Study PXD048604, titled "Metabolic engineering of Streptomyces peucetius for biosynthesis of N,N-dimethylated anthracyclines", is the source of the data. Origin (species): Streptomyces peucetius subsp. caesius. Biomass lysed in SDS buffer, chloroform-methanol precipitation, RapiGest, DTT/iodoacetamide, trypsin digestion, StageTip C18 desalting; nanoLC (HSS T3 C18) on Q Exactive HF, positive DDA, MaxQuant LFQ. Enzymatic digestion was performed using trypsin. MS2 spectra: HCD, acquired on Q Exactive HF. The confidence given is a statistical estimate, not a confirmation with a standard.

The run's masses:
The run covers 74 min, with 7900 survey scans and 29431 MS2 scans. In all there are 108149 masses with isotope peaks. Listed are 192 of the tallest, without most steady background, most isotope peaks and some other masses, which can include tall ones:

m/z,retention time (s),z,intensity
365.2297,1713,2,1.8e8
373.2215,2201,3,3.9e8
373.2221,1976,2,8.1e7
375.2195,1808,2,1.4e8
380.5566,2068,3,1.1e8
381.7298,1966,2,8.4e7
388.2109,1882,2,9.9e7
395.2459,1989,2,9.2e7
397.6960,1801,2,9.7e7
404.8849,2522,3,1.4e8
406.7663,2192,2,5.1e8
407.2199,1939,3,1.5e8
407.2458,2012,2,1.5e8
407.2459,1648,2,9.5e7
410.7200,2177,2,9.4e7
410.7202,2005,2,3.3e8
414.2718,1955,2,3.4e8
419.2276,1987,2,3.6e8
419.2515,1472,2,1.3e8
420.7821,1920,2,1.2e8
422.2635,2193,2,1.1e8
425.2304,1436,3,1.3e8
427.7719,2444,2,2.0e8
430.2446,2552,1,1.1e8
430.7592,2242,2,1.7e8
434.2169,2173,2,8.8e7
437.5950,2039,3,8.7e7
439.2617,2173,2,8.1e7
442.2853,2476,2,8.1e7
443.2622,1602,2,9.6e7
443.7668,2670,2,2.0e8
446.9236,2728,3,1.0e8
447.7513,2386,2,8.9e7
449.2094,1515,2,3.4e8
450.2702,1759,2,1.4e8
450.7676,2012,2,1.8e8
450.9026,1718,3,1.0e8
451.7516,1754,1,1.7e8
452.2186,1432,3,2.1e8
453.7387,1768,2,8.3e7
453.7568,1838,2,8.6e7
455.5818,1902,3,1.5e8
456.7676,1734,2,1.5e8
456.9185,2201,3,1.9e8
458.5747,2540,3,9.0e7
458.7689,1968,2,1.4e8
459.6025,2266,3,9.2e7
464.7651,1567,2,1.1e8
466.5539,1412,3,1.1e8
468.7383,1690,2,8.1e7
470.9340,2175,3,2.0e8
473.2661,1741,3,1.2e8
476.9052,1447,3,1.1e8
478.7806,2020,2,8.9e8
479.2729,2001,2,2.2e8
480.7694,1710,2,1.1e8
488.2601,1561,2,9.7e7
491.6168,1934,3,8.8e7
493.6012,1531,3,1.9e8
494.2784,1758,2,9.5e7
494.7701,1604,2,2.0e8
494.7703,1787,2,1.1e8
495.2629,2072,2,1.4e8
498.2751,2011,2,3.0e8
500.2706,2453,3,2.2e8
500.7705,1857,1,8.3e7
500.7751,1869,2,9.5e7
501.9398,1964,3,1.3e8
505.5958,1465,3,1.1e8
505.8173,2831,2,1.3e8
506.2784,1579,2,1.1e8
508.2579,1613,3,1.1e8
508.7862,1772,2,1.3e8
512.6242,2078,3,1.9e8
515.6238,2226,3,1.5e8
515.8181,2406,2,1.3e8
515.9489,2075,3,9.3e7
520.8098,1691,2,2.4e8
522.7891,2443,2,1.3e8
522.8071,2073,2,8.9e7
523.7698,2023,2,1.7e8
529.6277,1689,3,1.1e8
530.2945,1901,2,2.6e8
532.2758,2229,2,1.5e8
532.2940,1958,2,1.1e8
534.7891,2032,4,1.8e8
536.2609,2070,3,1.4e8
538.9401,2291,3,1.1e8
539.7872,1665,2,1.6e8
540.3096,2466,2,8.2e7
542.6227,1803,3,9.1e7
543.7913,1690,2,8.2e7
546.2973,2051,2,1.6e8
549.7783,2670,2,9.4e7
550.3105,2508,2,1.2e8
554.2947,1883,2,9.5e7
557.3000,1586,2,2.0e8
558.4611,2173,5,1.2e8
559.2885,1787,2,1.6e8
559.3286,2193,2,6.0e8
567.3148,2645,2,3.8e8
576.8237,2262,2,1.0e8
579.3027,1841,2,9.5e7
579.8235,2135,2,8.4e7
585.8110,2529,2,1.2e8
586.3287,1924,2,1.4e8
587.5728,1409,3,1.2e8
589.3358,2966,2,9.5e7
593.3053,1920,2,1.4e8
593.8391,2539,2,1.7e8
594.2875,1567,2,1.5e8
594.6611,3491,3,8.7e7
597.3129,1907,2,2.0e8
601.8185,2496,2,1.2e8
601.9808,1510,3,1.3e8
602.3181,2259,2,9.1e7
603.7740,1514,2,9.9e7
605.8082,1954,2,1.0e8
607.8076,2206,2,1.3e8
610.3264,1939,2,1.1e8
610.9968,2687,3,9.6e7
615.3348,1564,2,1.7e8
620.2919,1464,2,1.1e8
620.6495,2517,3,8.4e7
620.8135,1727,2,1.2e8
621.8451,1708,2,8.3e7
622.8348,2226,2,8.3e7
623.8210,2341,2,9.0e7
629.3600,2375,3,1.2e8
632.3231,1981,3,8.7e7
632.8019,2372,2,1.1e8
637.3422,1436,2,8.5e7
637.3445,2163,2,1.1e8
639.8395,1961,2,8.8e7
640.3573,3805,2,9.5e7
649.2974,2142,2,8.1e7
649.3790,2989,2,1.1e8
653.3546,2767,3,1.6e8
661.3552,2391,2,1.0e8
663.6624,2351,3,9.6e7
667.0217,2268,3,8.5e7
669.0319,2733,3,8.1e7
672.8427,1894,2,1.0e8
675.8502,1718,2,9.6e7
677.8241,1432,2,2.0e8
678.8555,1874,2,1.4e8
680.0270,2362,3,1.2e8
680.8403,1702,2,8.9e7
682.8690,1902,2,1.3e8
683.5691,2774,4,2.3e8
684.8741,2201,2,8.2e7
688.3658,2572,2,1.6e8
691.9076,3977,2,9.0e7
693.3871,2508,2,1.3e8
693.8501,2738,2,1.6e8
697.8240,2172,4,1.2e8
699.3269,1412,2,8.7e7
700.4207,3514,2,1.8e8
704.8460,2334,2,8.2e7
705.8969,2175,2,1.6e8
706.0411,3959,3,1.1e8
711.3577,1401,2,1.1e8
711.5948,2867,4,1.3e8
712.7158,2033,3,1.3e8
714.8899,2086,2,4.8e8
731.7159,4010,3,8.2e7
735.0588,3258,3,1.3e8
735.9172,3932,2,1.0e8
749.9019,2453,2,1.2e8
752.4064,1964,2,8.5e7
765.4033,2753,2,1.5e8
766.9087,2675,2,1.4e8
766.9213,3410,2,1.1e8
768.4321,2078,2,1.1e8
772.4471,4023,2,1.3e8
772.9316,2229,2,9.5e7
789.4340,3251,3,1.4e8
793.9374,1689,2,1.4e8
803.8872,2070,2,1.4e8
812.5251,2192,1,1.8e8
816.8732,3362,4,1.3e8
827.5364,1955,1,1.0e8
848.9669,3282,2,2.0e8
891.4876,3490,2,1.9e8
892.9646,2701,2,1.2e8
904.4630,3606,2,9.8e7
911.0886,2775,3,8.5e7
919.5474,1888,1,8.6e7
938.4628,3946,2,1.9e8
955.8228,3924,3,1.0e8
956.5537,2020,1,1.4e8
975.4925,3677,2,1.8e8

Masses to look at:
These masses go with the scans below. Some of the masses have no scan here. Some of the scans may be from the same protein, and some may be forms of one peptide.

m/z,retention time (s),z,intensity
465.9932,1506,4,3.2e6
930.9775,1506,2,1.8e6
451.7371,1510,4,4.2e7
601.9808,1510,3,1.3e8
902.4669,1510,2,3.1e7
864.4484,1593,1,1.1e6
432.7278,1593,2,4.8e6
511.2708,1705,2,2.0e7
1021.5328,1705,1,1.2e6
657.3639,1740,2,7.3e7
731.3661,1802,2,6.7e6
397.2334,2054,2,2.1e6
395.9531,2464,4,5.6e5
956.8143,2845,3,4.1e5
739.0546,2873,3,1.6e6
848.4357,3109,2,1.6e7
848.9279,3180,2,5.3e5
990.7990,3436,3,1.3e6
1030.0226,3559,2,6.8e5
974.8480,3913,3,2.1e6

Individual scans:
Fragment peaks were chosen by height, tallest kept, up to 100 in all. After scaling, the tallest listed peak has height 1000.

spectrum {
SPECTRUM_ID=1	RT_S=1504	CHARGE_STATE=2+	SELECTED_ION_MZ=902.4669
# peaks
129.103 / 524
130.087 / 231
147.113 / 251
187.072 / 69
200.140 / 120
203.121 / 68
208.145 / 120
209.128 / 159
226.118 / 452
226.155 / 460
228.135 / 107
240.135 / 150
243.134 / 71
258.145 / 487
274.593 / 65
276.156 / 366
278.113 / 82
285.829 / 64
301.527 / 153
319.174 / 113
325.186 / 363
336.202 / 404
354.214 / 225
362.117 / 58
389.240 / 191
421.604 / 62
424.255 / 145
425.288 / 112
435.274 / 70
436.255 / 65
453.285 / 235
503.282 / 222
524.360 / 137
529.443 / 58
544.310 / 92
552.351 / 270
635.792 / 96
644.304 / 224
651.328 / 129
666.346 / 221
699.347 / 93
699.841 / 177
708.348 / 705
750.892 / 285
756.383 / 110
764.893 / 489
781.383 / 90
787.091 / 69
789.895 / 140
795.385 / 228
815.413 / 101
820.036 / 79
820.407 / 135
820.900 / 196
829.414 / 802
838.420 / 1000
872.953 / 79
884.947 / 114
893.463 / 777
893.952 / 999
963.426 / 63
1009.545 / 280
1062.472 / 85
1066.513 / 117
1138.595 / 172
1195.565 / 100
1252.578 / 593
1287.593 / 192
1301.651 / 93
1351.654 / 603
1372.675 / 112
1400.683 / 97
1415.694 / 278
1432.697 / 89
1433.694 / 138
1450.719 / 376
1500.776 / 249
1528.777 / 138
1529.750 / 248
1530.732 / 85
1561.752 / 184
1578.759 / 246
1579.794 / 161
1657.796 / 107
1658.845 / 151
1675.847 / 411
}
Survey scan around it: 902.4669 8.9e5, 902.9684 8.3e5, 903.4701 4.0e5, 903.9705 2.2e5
Annotated peaks: y1 147.113 | y2 276.156 | y3 389.240 | y4 503.282 | y5 666.346 | y6 795.385 | y8 1066.513 | y9 1195.565 | y10 1252.578 | y11 1351.654 | y12 1450.719 | y13++ 789.895 | y14 1675.847 | y14++ 838.420 | b2 226.155 | b3 354.214 | b4 453.285 | b5 552.351 | b9 1009.545 | b10 1138.595 | b11 1301.651 | b11++ 651.328 | b12 1415.694 | b12++ 708.348 | b13 1528.777 | b13++ 764.893 | b14++ 829.414 | y1-H2O 129.103 | y1-NH3 130.087 | y2-H2O 258.145 | y12-H2O 1432.697 | y12-NH3 1433.694 | y13-NH3 1561.752 | y13-NH3++ 781.383 | b2-H2O 208.145 | b2-NH3 209.128 | b3-H2O 336.202 | b4-H2O 435.274 | b4-NH3 436.255 | b12-H2O++ 699.347 | b12-NH3++ 699.841 | b13-NH3++ 756.383 | b14-H2O++ 820.407 | b14-NH3++ 820.900 | a4 425.288 | a13 1500.776 | prec-H2O++ 893.463 | prec-NH3++ 893.952 | internal GE 187.072 | internal QV-CO 200.140 | internal PQ 226.118 | internal QV 228.135 | internal IE 243.134 | internal YN 278.113 | internal PQV 325.186 | internal PQVV 424.255
Rank 1: KPQVVGERDEYNIEK (firm)

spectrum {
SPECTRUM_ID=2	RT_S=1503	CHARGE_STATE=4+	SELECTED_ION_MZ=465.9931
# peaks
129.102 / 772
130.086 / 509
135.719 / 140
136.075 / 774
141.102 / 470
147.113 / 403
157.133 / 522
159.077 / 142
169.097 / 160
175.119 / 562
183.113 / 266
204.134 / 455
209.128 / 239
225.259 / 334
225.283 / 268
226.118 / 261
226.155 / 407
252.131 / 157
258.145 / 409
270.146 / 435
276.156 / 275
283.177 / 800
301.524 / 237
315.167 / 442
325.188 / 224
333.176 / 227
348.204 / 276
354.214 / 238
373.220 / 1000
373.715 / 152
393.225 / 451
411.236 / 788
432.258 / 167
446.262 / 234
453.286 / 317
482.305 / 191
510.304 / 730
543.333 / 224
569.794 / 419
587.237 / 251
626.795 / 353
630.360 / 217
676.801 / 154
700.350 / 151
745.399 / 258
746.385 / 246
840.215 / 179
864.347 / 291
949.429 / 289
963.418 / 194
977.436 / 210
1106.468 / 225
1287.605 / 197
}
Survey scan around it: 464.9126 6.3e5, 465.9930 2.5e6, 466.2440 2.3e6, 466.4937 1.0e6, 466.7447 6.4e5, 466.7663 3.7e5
Compared with scan 1, the neutral mass is about 57.02 Da heavier. Recurring here: scan 1's y1 and y2. Moved by the same mass: that scan's b2 to 283.177, b3 to 411.236, b4 to 510.304.
Annotated peaks: y1 147.113 | y2 276.156 | y10++ 626.795 | b2 283.177 | b3 411.236 | b4 510.304 | y1-H2O 129.102 | y1-NH3 130.086 | y2-H2O 258.145 | b3-H2O 393.225 | b6-NH3++ 325.188 | a4 482.305 | Imm-Y 136.075
Rank 1: (+57.02)-KPQVVGERDEYNIEK (fair)

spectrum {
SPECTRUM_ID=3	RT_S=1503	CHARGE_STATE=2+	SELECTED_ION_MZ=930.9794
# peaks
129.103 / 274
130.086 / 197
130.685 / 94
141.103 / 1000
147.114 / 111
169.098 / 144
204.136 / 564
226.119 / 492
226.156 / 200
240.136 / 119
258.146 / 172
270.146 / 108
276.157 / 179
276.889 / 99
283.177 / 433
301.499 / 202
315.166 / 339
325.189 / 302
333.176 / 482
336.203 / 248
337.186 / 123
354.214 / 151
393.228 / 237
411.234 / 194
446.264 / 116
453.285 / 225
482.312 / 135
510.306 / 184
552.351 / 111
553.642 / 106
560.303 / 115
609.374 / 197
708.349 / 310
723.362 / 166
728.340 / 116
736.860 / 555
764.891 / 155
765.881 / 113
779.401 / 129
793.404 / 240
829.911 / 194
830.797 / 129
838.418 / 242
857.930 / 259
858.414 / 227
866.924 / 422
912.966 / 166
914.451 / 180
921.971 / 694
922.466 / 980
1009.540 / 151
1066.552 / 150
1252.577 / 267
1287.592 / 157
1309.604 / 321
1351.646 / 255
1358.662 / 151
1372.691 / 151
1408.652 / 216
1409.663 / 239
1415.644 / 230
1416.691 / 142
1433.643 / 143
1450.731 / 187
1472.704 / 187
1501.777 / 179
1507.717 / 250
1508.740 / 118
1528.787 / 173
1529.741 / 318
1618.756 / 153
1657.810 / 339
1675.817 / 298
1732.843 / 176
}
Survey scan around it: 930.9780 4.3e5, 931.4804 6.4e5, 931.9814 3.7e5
Relative to scan 1, this peptide measures about 57.03 Da heavier. Recurring here: scan 1's b3, b4, b5, b9, b12++, b13, b13++ and y1. Shifted by that mass, divided by the ion's charge: that scan's b14++ to 857.930, y2 to 333.176, y3 to 446.264, y4 to 560.303, y5 to 723.362.
Annotated peaks: y1 147.114 | y2 333.176 | y3 446.264 | y4 560.303 | y5 723.362 | y9 1252.577 | y10 1309.604 | y11 1408.652 | y12 1507.717 | y14 1732.843 | y14++ 866.924 | b2 226.156 | b3 354.214 | b4 453.285 | b5 552.351 | b6 609.374 | b9 1009.540 | b12++ 708.349 | b13 1528.787 | b13++ 764.891 | b14++ 857.930 | y1-H2O 129.103 | y1-NH3 130.086 | y2-H2O 315.166 | y13-NH3 1618.756 | y14-NH3++ 858.414 | b3-H2O 336.203 | b3-NH3 337.186 | prec-H2O++ 921.971 | prec-NH3++ 922.466 | internal PQ 226.119 | internal PQV 325.189 | y11 13C 1409.663
Rank 1: KPQVVGERDEYNIE(+57.02)K (tentative) / KPQVVGERDEYNIEK(+57.02) (speculative)
Too few site-determining ions to place the modification firmly.

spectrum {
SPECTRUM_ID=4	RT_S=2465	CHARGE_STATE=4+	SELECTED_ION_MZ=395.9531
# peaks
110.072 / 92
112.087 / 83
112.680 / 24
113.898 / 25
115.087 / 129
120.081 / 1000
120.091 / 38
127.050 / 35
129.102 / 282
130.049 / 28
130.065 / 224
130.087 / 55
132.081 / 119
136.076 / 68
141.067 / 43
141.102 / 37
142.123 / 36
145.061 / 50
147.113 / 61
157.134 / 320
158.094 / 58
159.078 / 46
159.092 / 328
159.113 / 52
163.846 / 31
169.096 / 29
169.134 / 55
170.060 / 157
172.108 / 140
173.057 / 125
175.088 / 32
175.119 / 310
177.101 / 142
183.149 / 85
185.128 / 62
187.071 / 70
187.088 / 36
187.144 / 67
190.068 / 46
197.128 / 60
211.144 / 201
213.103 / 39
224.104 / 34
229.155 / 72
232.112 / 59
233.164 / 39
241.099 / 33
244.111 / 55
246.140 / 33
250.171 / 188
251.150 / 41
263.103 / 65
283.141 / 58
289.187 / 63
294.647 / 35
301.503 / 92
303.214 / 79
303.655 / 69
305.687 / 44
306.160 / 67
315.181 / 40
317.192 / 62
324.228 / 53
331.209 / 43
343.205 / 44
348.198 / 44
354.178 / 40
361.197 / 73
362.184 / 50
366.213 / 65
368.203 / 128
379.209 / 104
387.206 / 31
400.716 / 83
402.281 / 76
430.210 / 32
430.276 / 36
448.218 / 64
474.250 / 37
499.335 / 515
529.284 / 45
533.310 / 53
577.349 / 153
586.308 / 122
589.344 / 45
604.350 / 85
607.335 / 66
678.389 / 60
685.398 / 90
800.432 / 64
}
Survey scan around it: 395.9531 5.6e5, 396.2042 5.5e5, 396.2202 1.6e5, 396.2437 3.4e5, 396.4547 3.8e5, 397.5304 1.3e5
Annotated peaks: y1 175.119 | y2 303.214 | y3 402.281 | y4 499.335 | y4++ 250.171 | y6 685.398 | y6++ 343.205 | y7 800.432 | y7++ 400.716 | y8++ 474.250 | b2 173.057 | b4 448.218 | y1-NH3 158.094 | y5-H2O++ 305.687 | b3-H2O 283.141 | b4-H2O 430.210 | a2 145.061 | Imm-R-NH3 112.087 | Imm-F 120.081 | Imm-W 159.092
Rank 1: DGKFWFDGEPVKR (firm)

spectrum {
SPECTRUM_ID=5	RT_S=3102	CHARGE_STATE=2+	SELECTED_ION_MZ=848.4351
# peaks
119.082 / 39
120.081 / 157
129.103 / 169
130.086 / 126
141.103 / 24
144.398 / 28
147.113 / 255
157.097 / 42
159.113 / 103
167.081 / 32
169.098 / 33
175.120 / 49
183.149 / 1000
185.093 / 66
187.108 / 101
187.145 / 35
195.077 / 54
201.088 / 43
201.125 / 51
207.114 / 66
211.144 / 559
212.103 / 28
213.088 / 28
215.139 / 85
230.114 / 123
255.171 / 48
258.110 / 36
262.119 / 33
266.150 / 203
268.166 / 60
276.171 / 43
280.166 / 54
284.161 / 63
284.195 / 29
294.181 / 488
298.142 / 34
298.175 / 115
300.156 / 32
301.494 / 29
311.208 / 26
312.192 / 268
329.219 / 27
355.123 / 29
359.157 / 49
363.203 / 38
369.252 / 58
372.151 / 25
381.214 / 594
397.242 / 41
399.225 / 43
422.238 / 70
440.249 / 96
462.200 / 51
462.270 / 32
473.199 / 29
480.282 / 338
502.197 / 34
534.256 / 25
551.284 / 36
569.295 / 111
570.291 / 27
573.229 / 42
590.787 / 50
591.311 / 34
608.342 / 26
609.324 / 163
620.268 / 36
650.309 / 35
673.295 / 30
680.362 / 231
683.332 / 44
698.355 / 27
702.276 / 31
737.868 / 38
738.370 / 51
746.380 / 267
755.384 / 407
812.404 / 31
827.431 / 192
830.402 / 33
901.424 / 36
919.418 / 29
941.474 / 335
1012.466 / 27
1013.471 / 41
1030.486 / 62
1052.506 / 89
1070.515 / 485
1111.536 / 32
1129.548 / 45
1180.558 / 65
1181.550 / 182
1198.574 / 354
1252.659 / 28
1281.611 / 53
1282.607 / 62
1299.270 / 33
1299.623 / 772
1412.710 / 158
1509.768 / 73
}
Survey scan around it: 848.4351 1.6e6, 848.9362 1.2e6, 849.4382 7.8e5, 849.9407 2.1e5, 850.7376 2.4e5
Annotated peaks: y1 147.113 | y2 294.181 | y3 381.214 | y4 480.282 | y5 609.324 | y6 680.362 | y7 827.431 | y8 941.474 | y9 1070.515 | y10 1198.574 | y11 1299.623 | y11++ 650.309 | y12 1412.710 | y13 1509.768 | b2 187.108 | b3 284.161 | b4 397.242 | y1-H2O 129.103 | y1-NH3 130.086 | y2-H2O 276.171 | y3-H2O 363.203 | y4-H2O 462.270 | y5-H2O 591.311 | y9-H2O 1052.506 | y10-H2O 1180.558 | y10-NH3 1181.550 | y10-H2O++ 590.787 | y11-H2O 1281.611 | y11-NH3 1282.607 | y13-H2O++ 746.380 | b2-H2O 169.098 | b3-H2O 266.150 | b6-H2O 608.342 | b7-NH3 738.370 | a2 159.113 | a4 369.252 | internal SP-CO 157.097 | internal SP-H2O 167.081 | internal PL-CO 183.149 | internal SP 185.093 | internal LT-CO 187.145 | internal AE 201.088 | internal PL 211.144 | internal TQ-H2O 212.103 | internal LT 215.139 | internal TQ 230.114 | internal QE 258.110 | internal NF 262.119 | internal SPL-H2O 280.166 | internal SPL 298.175 | internal AEV 300.156 | internal PLT 312.192 | internal TQE 359.157 | internal QEN 372.151 | internal SPLT 399.225 | internal PLTQ 440.249 | internal ENFA 462.200 | internal TQEN 473.199 | internal PLTQE 569.295 | internal PLTQEN 683.332 | Imm-F 120.081
Rank 1: VSPLTQENFAEVSFK (firm)

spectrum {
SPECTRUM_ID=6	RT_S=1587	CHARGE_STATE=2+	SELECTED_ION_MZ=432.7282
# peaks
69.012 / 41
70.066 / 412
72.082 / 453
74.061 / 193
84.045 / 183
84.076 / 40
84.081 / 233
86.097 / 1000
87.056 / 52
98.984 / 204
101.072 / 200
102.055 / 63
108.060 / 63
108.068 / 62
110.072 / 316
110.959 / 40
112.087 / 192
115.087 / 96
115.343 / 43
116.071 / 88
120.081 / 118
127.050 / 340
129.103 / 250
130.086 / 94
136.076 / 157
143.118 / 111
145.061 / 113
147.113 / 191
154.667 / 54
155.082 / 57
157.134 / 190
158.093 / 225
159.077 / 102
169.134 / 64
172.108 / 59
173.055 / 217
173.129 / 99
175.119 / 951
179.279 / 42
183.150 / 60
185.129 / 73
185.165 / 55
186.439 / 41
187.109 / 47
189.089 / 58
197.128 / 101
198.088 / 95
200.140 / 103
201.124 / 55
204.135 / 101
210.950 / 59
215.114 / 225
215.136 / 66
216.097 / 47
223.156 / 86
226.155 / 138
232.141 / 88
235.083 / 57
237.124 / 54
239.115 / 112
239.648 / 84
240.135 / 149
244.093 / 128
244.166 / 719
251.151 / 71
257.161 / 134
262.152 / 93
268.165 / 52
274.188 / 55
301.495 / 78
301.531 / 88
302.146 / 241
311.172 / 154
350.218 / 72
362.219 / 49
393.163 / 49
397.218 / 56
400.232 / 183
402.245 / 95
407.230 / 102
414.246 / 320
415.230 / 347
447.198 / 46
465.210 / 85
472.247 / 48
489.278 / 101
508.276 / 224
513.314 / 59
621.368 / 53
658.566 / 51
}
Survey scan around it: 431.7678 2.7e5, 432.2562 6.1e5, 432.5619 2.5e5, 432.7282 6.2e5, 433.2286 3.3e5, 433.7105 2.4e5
Annotated peaks: y1 147.113 | y2 244.166 | y3 407.230 | y4 508.276 | b2 173.055 | b3 244.093 | y1-H2O 129.103 | y1-NH3 130.086 | y2-H2O 226.155 | a2 145.061 | a3 216.097 | Imm-P 70.066 | Imm-T 74.061 | Imm-K-NH3 84.081 | Imm-L/I 86.097 | Imm-Y 136.076
Rank 1: GDAITYPK (firm)

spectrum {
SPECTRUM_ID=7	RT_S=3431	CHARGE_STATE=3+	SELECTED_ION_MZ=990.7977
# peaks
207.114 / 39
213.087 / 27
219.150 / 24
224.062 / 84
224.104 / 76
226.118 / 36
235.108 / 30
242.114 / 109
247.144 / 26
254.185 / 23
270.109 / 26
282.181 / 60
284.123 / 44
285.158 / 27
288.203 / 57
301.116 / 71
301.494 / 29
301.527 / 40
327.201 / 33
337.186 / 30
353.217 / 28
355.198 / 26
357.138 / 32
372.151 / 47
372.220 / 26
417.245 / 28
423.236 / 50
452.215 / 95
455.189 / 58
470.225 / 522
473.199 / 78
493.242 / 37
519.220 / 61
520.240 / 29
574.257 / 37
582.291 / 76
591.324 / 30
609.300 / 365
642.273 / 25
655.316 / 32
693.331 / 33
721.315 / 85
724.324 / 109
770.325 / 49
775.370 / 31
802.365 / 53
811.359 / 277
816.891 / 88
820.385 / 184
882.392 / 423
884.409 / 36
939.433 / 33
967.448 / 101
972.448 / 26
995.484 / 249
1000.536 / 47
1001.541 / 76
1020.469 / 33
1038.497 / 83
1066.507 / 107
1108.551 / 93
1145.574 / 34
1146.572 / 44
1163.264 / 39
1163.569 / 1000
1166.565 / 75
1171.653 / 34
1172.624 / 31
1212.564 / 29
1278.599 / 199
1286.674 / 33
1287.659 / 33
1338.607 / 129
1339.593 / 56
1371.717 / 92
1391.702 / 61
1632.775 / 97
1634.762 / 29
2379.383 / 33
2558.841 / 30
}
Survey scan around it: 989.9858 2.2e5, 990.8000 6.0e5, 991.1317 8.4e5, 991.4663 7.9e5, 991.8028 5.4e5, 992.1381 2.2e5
Annotated peaks: y3 423.236 | y5 609.300 | y6 724.324 | y7 811.359 | y8 882.392 | y9 995.484 | y10 1066.507 | y11 1163.569 | y11++ 582.291 | y12 1278.599 | y13 1391.702 | y16 1632.775 | y16++ 816.891 | b5 473.199 | b6 574.257 | b7 721.315 | b8 820.385 | b9 967.448 | b10 1038.497 | b12 1166.565 | b14 1338.607 | y11-H2O 1145.574 | b5-H2O 455.189 | b8-H2O 802.365 | b10-H2O 1020.469 | internal DP 213.087 | internal FV-CO 219.150 | internal PGS-H2O 224.104 | internal PGS 242.114 | internal FV 247.144 | internal GDP 270.109 | internal PAL 282.181 | internal DPA 284.123 | internal GAGD 301.116 | internal PALA 353.217 | internal PGSL 355.198 | internal DPGS 357.138 | internal PGSLD 470.225 | y11-H2O 13C 1146.572
Rank 1: GGDKDTFVFAGAGDPGSLDPALASDGETFR (firm)

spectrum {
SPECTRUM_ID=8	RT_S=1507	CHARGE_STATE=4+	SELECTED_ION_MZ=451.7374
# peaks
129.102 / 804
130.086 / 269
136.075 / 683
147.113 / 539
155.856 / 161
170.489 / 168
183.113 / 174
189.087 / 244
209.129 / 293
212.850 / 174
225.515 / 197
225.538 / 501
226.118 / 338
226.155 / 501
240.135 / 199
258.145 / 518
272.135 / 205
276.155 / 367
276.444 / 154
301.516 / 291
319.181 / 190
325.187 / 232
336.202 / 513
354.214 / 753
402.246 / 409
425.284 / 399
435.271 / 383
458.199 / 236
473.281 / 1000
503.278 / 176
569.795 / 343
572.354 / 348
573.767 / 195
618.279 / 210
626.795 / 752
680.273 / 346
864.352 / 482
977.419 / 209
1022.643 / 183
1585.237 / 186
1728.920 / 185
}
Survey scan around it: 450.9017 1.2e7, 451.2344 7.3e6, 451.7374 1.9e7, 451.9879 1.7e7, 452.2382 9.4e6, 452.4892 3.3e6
Same neutral mass as scan 1, at another charge and at about the same time. Shared peaks include that scan's b2, b3, y1, y2 and y4.
Annotated peaks: y1 147.113 | y2 276.155 | y4 503.278 | y10++ 626.795 | b2 226.155 | b3 354.214 | b10++ 569.795 | y1-H2O 129.102 | y1-NH3 130.086 | y2-H2O 258.145 | y10-NH3++ 618.279 | b2-NH3 209.129 | b3-H2O 336.202 | b4-H2O 435.271 | internal PQ 226.118 | internal RD 272.135 | internal PQV 325.187 | internal GERD 458.199 | Imm-Y 136.075
Rank 1: KPQVVGERDEYNIEK (firm)
Another precursor seems to contribute: EHNNANVVAIGGR, charge 3, m/z 450.90; its peaks: y4 402.246 | y5 473.281 | y6 572.354 | b6 680.273

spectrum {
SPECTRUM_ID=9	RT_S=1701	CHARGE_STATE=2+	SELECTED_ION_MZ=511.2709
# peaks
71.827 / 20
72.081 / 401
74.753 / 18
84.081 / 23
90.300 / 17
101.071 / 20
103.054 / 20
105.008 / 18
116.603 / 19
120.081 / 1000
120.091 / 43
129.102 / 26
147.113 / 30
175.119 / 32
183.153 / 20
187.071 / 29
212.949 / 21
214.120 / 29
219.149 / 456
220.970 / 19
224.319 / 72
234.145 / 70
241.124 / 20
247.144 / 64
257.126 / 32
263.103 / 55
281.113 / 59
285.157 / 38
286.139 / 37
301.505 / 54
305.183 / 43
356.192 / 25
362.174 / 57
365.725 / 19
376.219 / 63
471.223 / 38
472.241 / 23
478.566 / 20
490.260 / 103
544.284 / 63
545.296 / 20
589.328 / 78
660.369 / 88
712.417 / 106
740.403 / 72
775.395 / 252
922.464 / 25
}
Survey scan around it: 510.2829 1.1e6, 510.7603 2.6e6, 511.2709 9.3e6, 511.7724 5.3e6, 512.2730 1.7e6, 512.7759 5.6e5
Annotated peaks: y1 147.113 | y2 234.145 | y3 305.183 | y4 376.219 | y5 490.260 | y6 589.328 | y7 660.369 | y8 775.395 | y9 922.464 | b2 247.144 | b3 362.174 | y1-H2O 129.102 | a2 219.149 | internal DA 187.071 | internal VN 214.120 | internal NAA 257.126 | internal FD 263.103 | internal AVN 285.157 | internal DAV 286.139 | internal AVNA 356.192 | Imm-V 72.081 | Imm-K-NH3 84.081 | Imm-F 120.081
Rank 1: VFDAVNAASK (firm)

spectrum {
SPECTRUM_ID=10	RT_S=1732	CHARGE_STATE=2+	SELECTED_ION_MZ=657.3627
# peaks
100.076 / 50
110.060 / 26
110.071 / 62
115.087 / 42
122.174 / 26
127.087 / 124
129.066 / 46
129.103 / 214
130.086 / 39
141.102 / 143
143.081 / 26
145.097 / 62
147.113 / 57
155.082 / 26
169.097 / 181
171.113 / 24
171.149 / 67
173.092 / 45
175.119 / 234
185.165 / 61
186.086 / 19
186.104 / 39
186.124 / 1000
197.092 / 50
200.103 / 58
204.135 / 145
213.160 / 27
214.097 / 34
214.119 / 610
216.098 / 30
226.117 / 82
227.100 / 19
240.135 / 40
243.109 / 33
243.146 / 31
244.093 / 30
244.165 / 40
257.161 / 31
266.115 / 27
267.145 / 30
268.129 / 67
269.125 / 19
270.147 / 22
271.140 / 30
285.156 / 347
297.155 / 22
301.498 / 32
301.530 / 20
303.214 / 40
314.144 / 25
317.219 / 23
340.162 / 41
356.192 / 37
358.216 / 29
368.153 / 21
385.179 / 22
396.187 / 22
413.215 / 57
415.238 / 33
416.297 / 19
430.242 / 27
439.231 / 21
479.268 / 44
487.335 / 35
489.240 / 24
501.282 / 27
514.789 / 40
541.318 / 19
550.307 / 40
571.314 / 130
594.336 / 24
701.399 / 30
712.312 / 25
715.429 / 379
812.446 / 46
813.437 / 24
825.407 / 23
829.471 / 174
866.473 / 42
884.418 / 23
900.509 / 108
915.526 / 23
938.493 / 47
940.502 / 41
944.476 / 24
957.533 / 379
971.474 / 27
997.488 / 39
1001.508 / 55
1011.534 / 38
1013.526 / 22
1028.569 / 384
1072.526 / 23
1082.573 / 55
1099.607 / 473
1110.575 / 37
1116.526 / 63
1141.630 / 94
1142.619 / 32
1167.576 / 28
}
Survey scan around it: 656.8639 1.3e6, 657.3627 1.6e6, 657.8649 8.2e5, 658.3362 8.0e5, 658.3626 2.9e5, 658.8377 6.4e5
Annotated peaks: y1 147.113 | y2 204.135 | y3 317.219 | y8 915.526 | y10 1141.630 | y10++ 571.314 | b2 173.092 | b3 270.147 | b8 884.418 | b9 997.488 | b10 1110.575 | y1-H2O 129.103 | y1-NH3 130.086 | y2-H2O 186.124 | b2-H2O 155.082 | a2 145.097
Rank 1: ATPEERAELLGK (fair)

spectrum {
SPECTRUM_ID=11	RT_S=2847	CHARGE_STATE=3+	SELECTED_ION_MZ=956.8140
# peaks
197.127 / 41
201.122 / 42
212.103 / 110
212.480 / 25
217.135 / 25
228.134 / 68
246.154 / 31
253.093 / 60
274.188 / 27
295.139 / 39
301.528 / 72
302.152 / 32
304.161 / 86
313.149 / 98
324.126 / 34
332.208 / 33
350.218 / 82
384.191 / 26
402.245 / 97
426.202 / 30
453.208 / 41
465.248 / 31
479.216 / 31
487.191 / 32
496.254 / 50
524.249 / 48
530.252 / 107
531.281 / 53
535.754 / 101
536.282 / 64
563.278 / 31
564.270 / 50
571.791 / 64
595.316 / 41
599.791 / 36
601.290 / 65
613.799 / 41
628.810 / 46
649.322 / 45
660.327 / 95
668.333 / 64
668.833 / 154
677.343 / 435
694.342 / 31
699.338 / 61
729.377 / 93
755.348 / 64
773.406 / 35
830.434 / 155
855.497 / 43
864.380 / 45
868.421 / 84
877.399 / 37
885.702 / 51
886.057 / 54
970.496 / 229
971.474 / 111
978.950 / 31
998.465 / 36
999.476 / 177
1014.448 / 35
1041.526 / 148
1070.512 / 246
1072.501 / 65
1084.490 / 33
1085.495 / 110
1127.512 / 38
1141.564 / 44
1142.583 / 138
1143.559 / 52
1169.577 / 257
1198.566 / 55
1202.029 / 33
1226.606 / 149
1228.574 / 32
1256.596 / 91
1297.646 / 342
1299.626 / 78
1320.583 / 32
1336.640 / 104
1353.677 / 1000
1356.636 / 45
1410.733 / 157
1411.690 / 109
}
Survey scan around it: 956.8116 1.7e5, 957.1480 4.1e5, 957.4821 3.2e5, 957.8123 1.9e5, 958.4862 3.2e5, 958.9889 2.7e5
Annotated peaks: none
Rank 1: unknown

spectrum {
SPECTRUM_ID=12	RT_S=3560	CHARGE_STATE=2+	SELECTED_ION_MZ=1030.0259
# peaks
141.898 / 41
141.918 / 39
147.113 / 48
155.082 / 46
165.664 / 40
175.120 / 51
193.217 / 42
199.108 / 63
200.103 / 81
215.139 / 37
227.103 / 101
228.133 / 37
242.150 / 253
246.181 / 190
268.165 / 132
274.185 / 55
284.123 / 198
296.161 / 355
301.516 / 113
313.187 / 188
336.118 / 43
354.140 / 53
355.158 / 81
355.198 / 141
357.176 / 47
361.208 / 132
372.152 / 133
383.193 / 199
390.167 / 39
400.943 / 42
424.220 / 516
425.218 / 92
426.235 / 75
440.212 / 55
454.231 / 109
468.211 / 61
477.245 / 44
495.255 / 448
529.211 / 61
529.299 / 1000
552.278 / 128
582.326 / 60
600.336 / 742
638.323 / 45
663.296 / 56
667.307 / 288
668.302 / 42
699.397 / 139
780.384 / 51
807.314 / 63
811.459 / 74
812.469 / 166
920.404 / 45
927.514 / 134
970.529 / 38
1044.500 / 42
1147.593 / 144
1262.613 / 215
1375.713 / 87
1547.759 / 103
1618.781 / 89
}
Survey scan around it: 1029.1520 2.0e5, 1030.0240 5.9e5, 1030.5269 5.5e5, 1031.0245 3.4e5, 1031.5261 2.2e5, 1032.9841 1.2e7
Annotated peaks: y1 147.113 | y2 246.181 | y3 361.208 | y5 529.299 | y6 600.336 | y7 699.397 | y9 927.514 | y11 1147.593 | y12 1262.613 | y13 1375.713 | y15 1547.759 | y16 1618.781 | b2 200.103 | b3 313.187 | y6-H2O 582.326 | b3-NH3 296.161 | b4-NH3 424.220 | b5-NH3 495.255 | b6-NH3 552.278 | b7-NH3 667.307 | b8-NH3 780.384 | internal LQ 242.150 | internal VAP 268.165 | internal PAD 284.123 | internal DGY 336.118 | internal APAD 355.158 | internal AGDI 357.176 | internal QAGD 372.152 | internal PADV 383.193
Rank 1: QALQAGDIDGYDLVAPADVK (firm)

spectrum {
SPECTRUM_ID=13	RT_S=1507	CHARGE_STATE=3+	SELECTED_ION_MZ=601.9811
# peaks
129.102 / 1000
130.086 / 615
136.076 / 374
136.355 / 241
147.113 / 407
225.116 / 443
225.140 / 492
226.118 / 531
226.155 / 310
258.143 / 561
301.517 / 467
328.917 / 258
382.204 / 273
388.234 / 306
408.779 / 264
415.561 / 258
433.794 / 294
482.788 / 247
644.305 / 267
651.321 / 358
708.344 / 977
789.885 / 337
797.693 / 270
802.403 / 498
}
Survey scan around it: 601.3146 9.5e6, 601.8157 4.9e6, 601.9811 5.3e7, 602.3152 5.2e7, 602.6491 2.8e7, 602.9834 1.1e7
Same neutral mass as scan 1, at another charge and at about the same time. The peaks in common include that scan's b2, b11++, b12++, y1 and y13++.
Annotated peaks: y1 147.113 | y13++ 789.885 | b2 226.155 | b11++ 651.321 | b12++ 708.344 | y1-H2O 129.102 | y1-NH3 130.086 | y2-H2O 258.143 | Imm-Y 136.076
Rank 1: KPQVVGERDEYNIEK (good)

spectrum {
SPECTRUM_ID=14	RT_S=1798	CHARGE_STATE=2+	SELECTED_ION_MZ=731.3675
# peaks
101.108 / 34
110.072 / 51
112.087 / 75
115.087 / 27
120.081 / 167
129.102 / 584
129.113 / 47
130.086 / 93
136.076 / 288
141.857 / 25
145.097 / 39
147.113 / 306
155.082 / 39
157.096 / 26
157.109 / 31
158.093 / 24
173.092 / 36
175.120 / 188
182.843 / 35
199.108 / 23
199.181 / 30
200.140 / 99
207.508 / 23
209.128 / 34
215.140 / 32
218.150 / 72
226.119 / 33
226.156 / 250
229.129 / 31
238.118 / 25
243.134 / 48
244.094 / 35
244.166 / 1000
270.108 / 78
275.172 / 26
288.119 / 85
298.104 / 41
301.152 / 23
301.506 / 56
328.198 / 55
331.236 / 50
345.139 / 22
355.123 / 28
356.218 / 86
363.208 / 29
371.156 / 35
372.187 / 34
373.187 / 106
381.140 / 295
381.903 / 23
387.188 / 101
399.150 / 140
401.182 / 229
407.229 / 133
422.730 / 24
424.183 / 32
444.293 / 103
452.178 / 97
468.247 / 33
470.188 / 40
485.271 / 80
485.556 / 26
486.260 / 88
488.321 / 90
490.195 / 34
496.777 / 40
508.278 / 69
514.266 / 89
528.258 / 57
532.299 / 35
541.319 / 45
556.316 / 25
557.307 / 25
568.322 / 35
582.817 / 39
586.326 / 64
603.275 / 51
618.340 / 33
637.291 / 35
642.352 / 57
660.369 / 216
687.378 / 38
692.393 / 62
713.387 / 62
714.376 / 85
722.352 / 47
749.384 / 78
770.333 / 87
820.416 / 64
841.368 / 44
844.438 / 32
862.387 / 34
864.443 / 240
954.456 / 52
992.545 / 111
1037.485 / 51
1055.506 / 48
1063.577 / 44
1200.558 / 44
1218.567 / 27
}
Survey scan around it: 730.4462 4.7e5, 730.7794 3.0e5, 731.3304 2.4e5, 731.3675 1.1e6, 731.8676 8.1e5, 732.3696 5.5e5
Relative to scan 6, the neutral mass is about 597.28 Da heavier. Recurring here: that scan's y1, y2, y3 and y4. Moved by the same mass: scan 6's b2 to 770.333 (b8 here), b3 to 841.368 (b9 here).
Annotated peaks: y1 147.113 | y2 244.166 | y3 407.229 | y4 508.278 | y6 692.393 | y8 864.443 | y9 992.545 | y9++ 496.777 | y10 1063.577 | y10++ 532.299 | y11++ 582.817 | y12++ 618.340 | b3 298.104 | b4 399.150 | b5 470.188 | b8 770.333 | b9 841.368 | b10 954.456 | b11 1055.506 | b11++ 528.258 | b12 1218.567 | y1-H2O 129.102 | y1-NH3 130.086 | y2-H2O 226.156 | b4-H2O 381.140 | b5-H2O 452.178 | b7-H2O 637.291 | b11-H2O 1037.485 | b12-H2O 1200.558 | a3 270.108 | a4 371.156 | prec-H2O++ 722.352 | internal AT-CO 145.097 | internal AT-H2O 155.082 | internal AT 173.092 | internal AK 200.140 | internal IT 215.140 | internal GDA 244.094 | internal DAT 288.119 | internal KGD 301.152 | internal AKGD 372.187 | Imm-K 101.108 | Imm-Y 136.076
Rank 1: (-17.03)-QDATAKGDAITYPK (firm)

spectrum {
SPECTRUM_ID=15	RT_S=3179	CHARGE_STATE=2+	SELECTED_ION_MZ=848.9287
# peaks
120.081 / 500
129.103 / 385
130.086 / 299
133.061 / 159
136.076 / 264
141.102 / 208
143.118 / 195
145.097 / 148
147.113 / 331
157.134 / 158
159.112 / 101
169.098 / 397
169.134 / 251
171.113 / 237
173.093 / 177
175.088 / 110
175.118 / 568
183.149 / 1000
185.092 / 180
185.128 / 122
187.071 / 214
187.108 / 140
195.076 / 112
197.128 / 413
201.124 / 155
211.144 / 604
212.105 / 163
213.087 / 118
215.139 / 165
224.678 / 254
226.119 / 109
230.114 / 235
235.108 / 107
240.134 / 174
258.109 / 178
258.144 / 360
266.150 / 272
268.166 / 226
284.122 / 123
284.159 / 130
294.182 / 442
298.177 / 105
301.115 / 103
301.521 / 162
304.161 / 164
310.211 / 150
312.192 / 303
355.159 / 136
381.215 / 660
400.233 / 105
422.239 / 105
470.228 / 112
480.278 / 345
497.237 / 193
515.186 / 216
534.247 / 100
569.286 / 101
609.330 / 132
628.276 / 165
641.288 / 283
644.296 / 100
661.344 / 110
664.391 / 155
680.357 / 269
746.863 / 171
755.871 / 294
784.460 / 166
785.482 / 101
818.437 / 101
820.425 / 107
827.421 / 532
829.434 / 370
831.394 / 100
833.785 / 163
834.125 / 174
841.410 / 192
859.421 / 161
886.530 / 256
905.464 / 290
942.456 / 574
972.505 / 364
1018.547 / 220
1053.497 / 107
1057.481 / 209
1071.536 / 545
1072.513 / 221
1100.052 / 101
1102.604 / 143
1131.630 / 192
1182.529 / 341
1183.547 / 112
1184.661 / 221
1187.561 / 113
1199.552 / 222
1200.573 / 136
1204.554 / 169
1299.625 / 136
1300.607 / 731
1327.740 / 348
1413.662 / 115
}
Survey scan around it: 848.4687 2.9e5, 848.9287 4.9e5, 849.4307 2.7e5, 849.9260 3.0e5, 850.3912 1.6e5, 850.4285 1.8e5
Compared with scan 5, this peptide measures about 0.99 Da heavier. Recurring here: that scan's b3, y1, y2, y3, y4, y5, y6 and y7. Moved by the same mass: scan 5's y8 to 942.456, y10 to 1199.552, y11 to 1300.607.
Annotated peaks: y1 147.113 | y2 294.182 | y3 381.215 | y4 480.278 | y5 609.330 | y6 680.357 | y7 827.421 | y8 942.456 | y10 1199.552 | y11 1300.607 | y12 1413.662 | y13++ 755.871 | b2 187.108 | b3 284.159 | y1-H2O 129.103 | y1-NH3 130.086 | y9-H2O 1053.497 | y10-NH3 1182.529 | y13-H2O++ 746.863 | b2-H2O 169.098 | b3-H2O 266.150 | b12-NH3 1299.625 | a2 159.112 | internal SPL 298.177 | internal PLT 312.192 | Imm-F 120.081
Rank 1: VSPLTQEN(+0.98)FAEVSFK (firm)

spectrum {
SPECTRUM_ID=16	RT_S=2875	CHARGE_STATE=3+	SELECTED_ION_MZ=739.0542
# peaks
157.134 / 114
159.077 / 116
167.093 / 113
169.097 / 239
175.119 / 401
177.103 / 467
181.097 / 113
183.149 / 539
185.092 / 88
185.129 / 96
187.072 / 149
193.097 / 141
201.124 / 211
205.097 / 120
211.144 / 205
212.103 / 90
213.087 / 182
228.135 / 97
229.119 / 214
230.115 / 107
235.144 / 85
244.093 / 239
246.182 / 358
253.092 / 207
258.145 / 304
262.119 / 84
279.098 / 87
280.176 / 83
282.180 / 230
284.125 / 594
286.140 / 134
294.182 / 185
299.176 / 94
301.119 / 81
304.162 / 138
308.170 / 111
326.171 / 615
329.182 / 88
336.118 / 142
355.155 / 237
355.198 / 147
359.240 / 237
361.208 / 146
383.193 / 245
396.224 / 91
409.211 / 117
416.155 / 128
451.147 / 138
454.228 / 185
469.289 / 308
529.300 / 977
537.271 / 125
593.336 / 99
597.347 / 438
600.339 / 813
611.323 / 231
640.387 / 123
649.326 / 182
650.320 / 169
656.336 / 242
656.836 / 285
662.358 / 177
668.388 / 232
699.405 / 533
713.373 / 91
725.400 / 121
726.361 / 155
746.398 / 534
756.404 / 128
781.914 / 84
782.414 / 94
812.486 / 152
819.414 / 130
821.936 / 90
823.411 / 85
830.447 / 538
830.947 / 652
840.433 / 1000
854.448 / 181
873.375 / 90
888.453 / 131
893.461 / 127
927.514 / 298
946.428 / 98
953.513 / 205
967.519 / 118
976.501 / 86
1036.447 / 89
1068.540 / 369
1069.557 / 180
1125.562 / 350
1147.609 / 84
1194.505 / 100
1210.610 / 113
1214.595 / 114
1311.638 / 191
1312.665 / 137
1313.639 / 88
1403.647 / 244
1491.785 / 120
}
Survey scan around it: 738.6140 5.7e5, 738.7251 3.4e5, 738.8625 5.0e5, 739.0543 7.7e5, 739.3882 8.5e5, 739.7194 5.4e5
Compared with scan 12, the neutral mass is about 156.10 Da heavier. The peaks in common include scan 12's y2, y3, y5, y6, y7, y9 and y11. Moved by the same mass: scan 12's b3 to 469.289 (b4 here).
Annotated peaks: y2 246.182 | y3 361.208 | y5 529.300 | y6 600.339 | y7 699.405 | y8 812.486 | y9 927.514 | y11 1147.609 | b4 469.289 | b4++ 235.144 | b5 597.347 | b5++ 299.176 | b6 668.388 | b7 725.400 | b8 840.433 | b9 953.513 | b10 1068.540 | b11 1125.562 | b13 1403.647 | y10-NH3++ 537.271 | b8-NH3 823.411 | a6 640.387 | internal AGD 244.093 | internal PAD 284.125 | internal GDI 286.140 | internal DGY 336.118 | internal PADV 383.193 | internal DGYD 451.147
Rank 1: RQALQAGDIDGYDLVAPADVK (firm)

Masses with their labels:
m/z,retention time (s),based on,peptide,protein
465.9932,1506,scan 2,(+57.02)-KPQVVGERDEYNIEK (uncertain),-
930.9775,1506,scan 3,KPQVVGERDEYNIE(+57.02)K (uncertain),-
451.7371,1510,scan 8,KPQVVGERDEYNIEK,-
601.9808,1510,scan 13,KPQVVGERDEYNIEK,-
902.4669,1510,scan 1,KPQVVGERDEYNIEK,-
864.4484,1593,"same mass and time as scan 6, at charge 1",GDAITYPK,ABC transporter substrate-binding protein (A0ABY6IC16)
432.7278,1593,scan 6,GDAITYPK,ABC transporter substrate-binding protein (A0ABY6IC16)
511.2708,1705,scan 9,VFDAVNAASK,ABC transporter substrate-binding protein (A0ABY6IC16)
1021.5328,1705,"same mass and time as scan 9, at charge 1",VFDAVNAASK,ABC transporter substrate-binding protein (A0ABY6IC16)
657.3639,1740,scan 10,ATPEERAELLGK (uncertain),-
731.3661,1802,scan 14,(-17.03)-QDATAKGDAITYPK,ABC transporter substrate-binding protein (A0ABY6IC16)
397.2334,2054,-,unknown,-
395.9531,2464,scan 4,DGKFWFDGEPVKR,-
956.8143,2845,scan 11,unknown,-
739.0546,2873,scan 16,RQALQAGDIDGYDLVAPADVK,ABC transporter substrate-binding protein (A0ABY6IC16)
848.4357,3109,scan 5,VSPLTQENFAEVSFK,ABC transporter substrate-binding protein (A0ABY6IC16)
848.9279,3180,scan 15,VSPLTQEN(+0.98)FAEVSFK,ABC transporter substrate-binding protein (A0ABY6IC16)
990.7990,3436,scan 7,GGDKDTFVFAGAGDPGSLDPALASDGETFR,ABC transporter substrate-binding protein (A0ABY6IC16)
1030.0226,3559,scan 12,QALQAGDIDGYDLVAPADVK,ABC transporter substrate-binding protein (A0ABY6IC16)
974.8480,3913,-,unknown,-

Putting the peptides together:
- Scans 5, 6, 7, 9, 12, 14, 15 and 16: 7 peptides of ABC transporter substrate-binding protein (OGH68_25845, A0ABY6IC16). These scans cover residues 35-64, 209-222, 278-298, 487-496 and 541-555 of its 555 residues.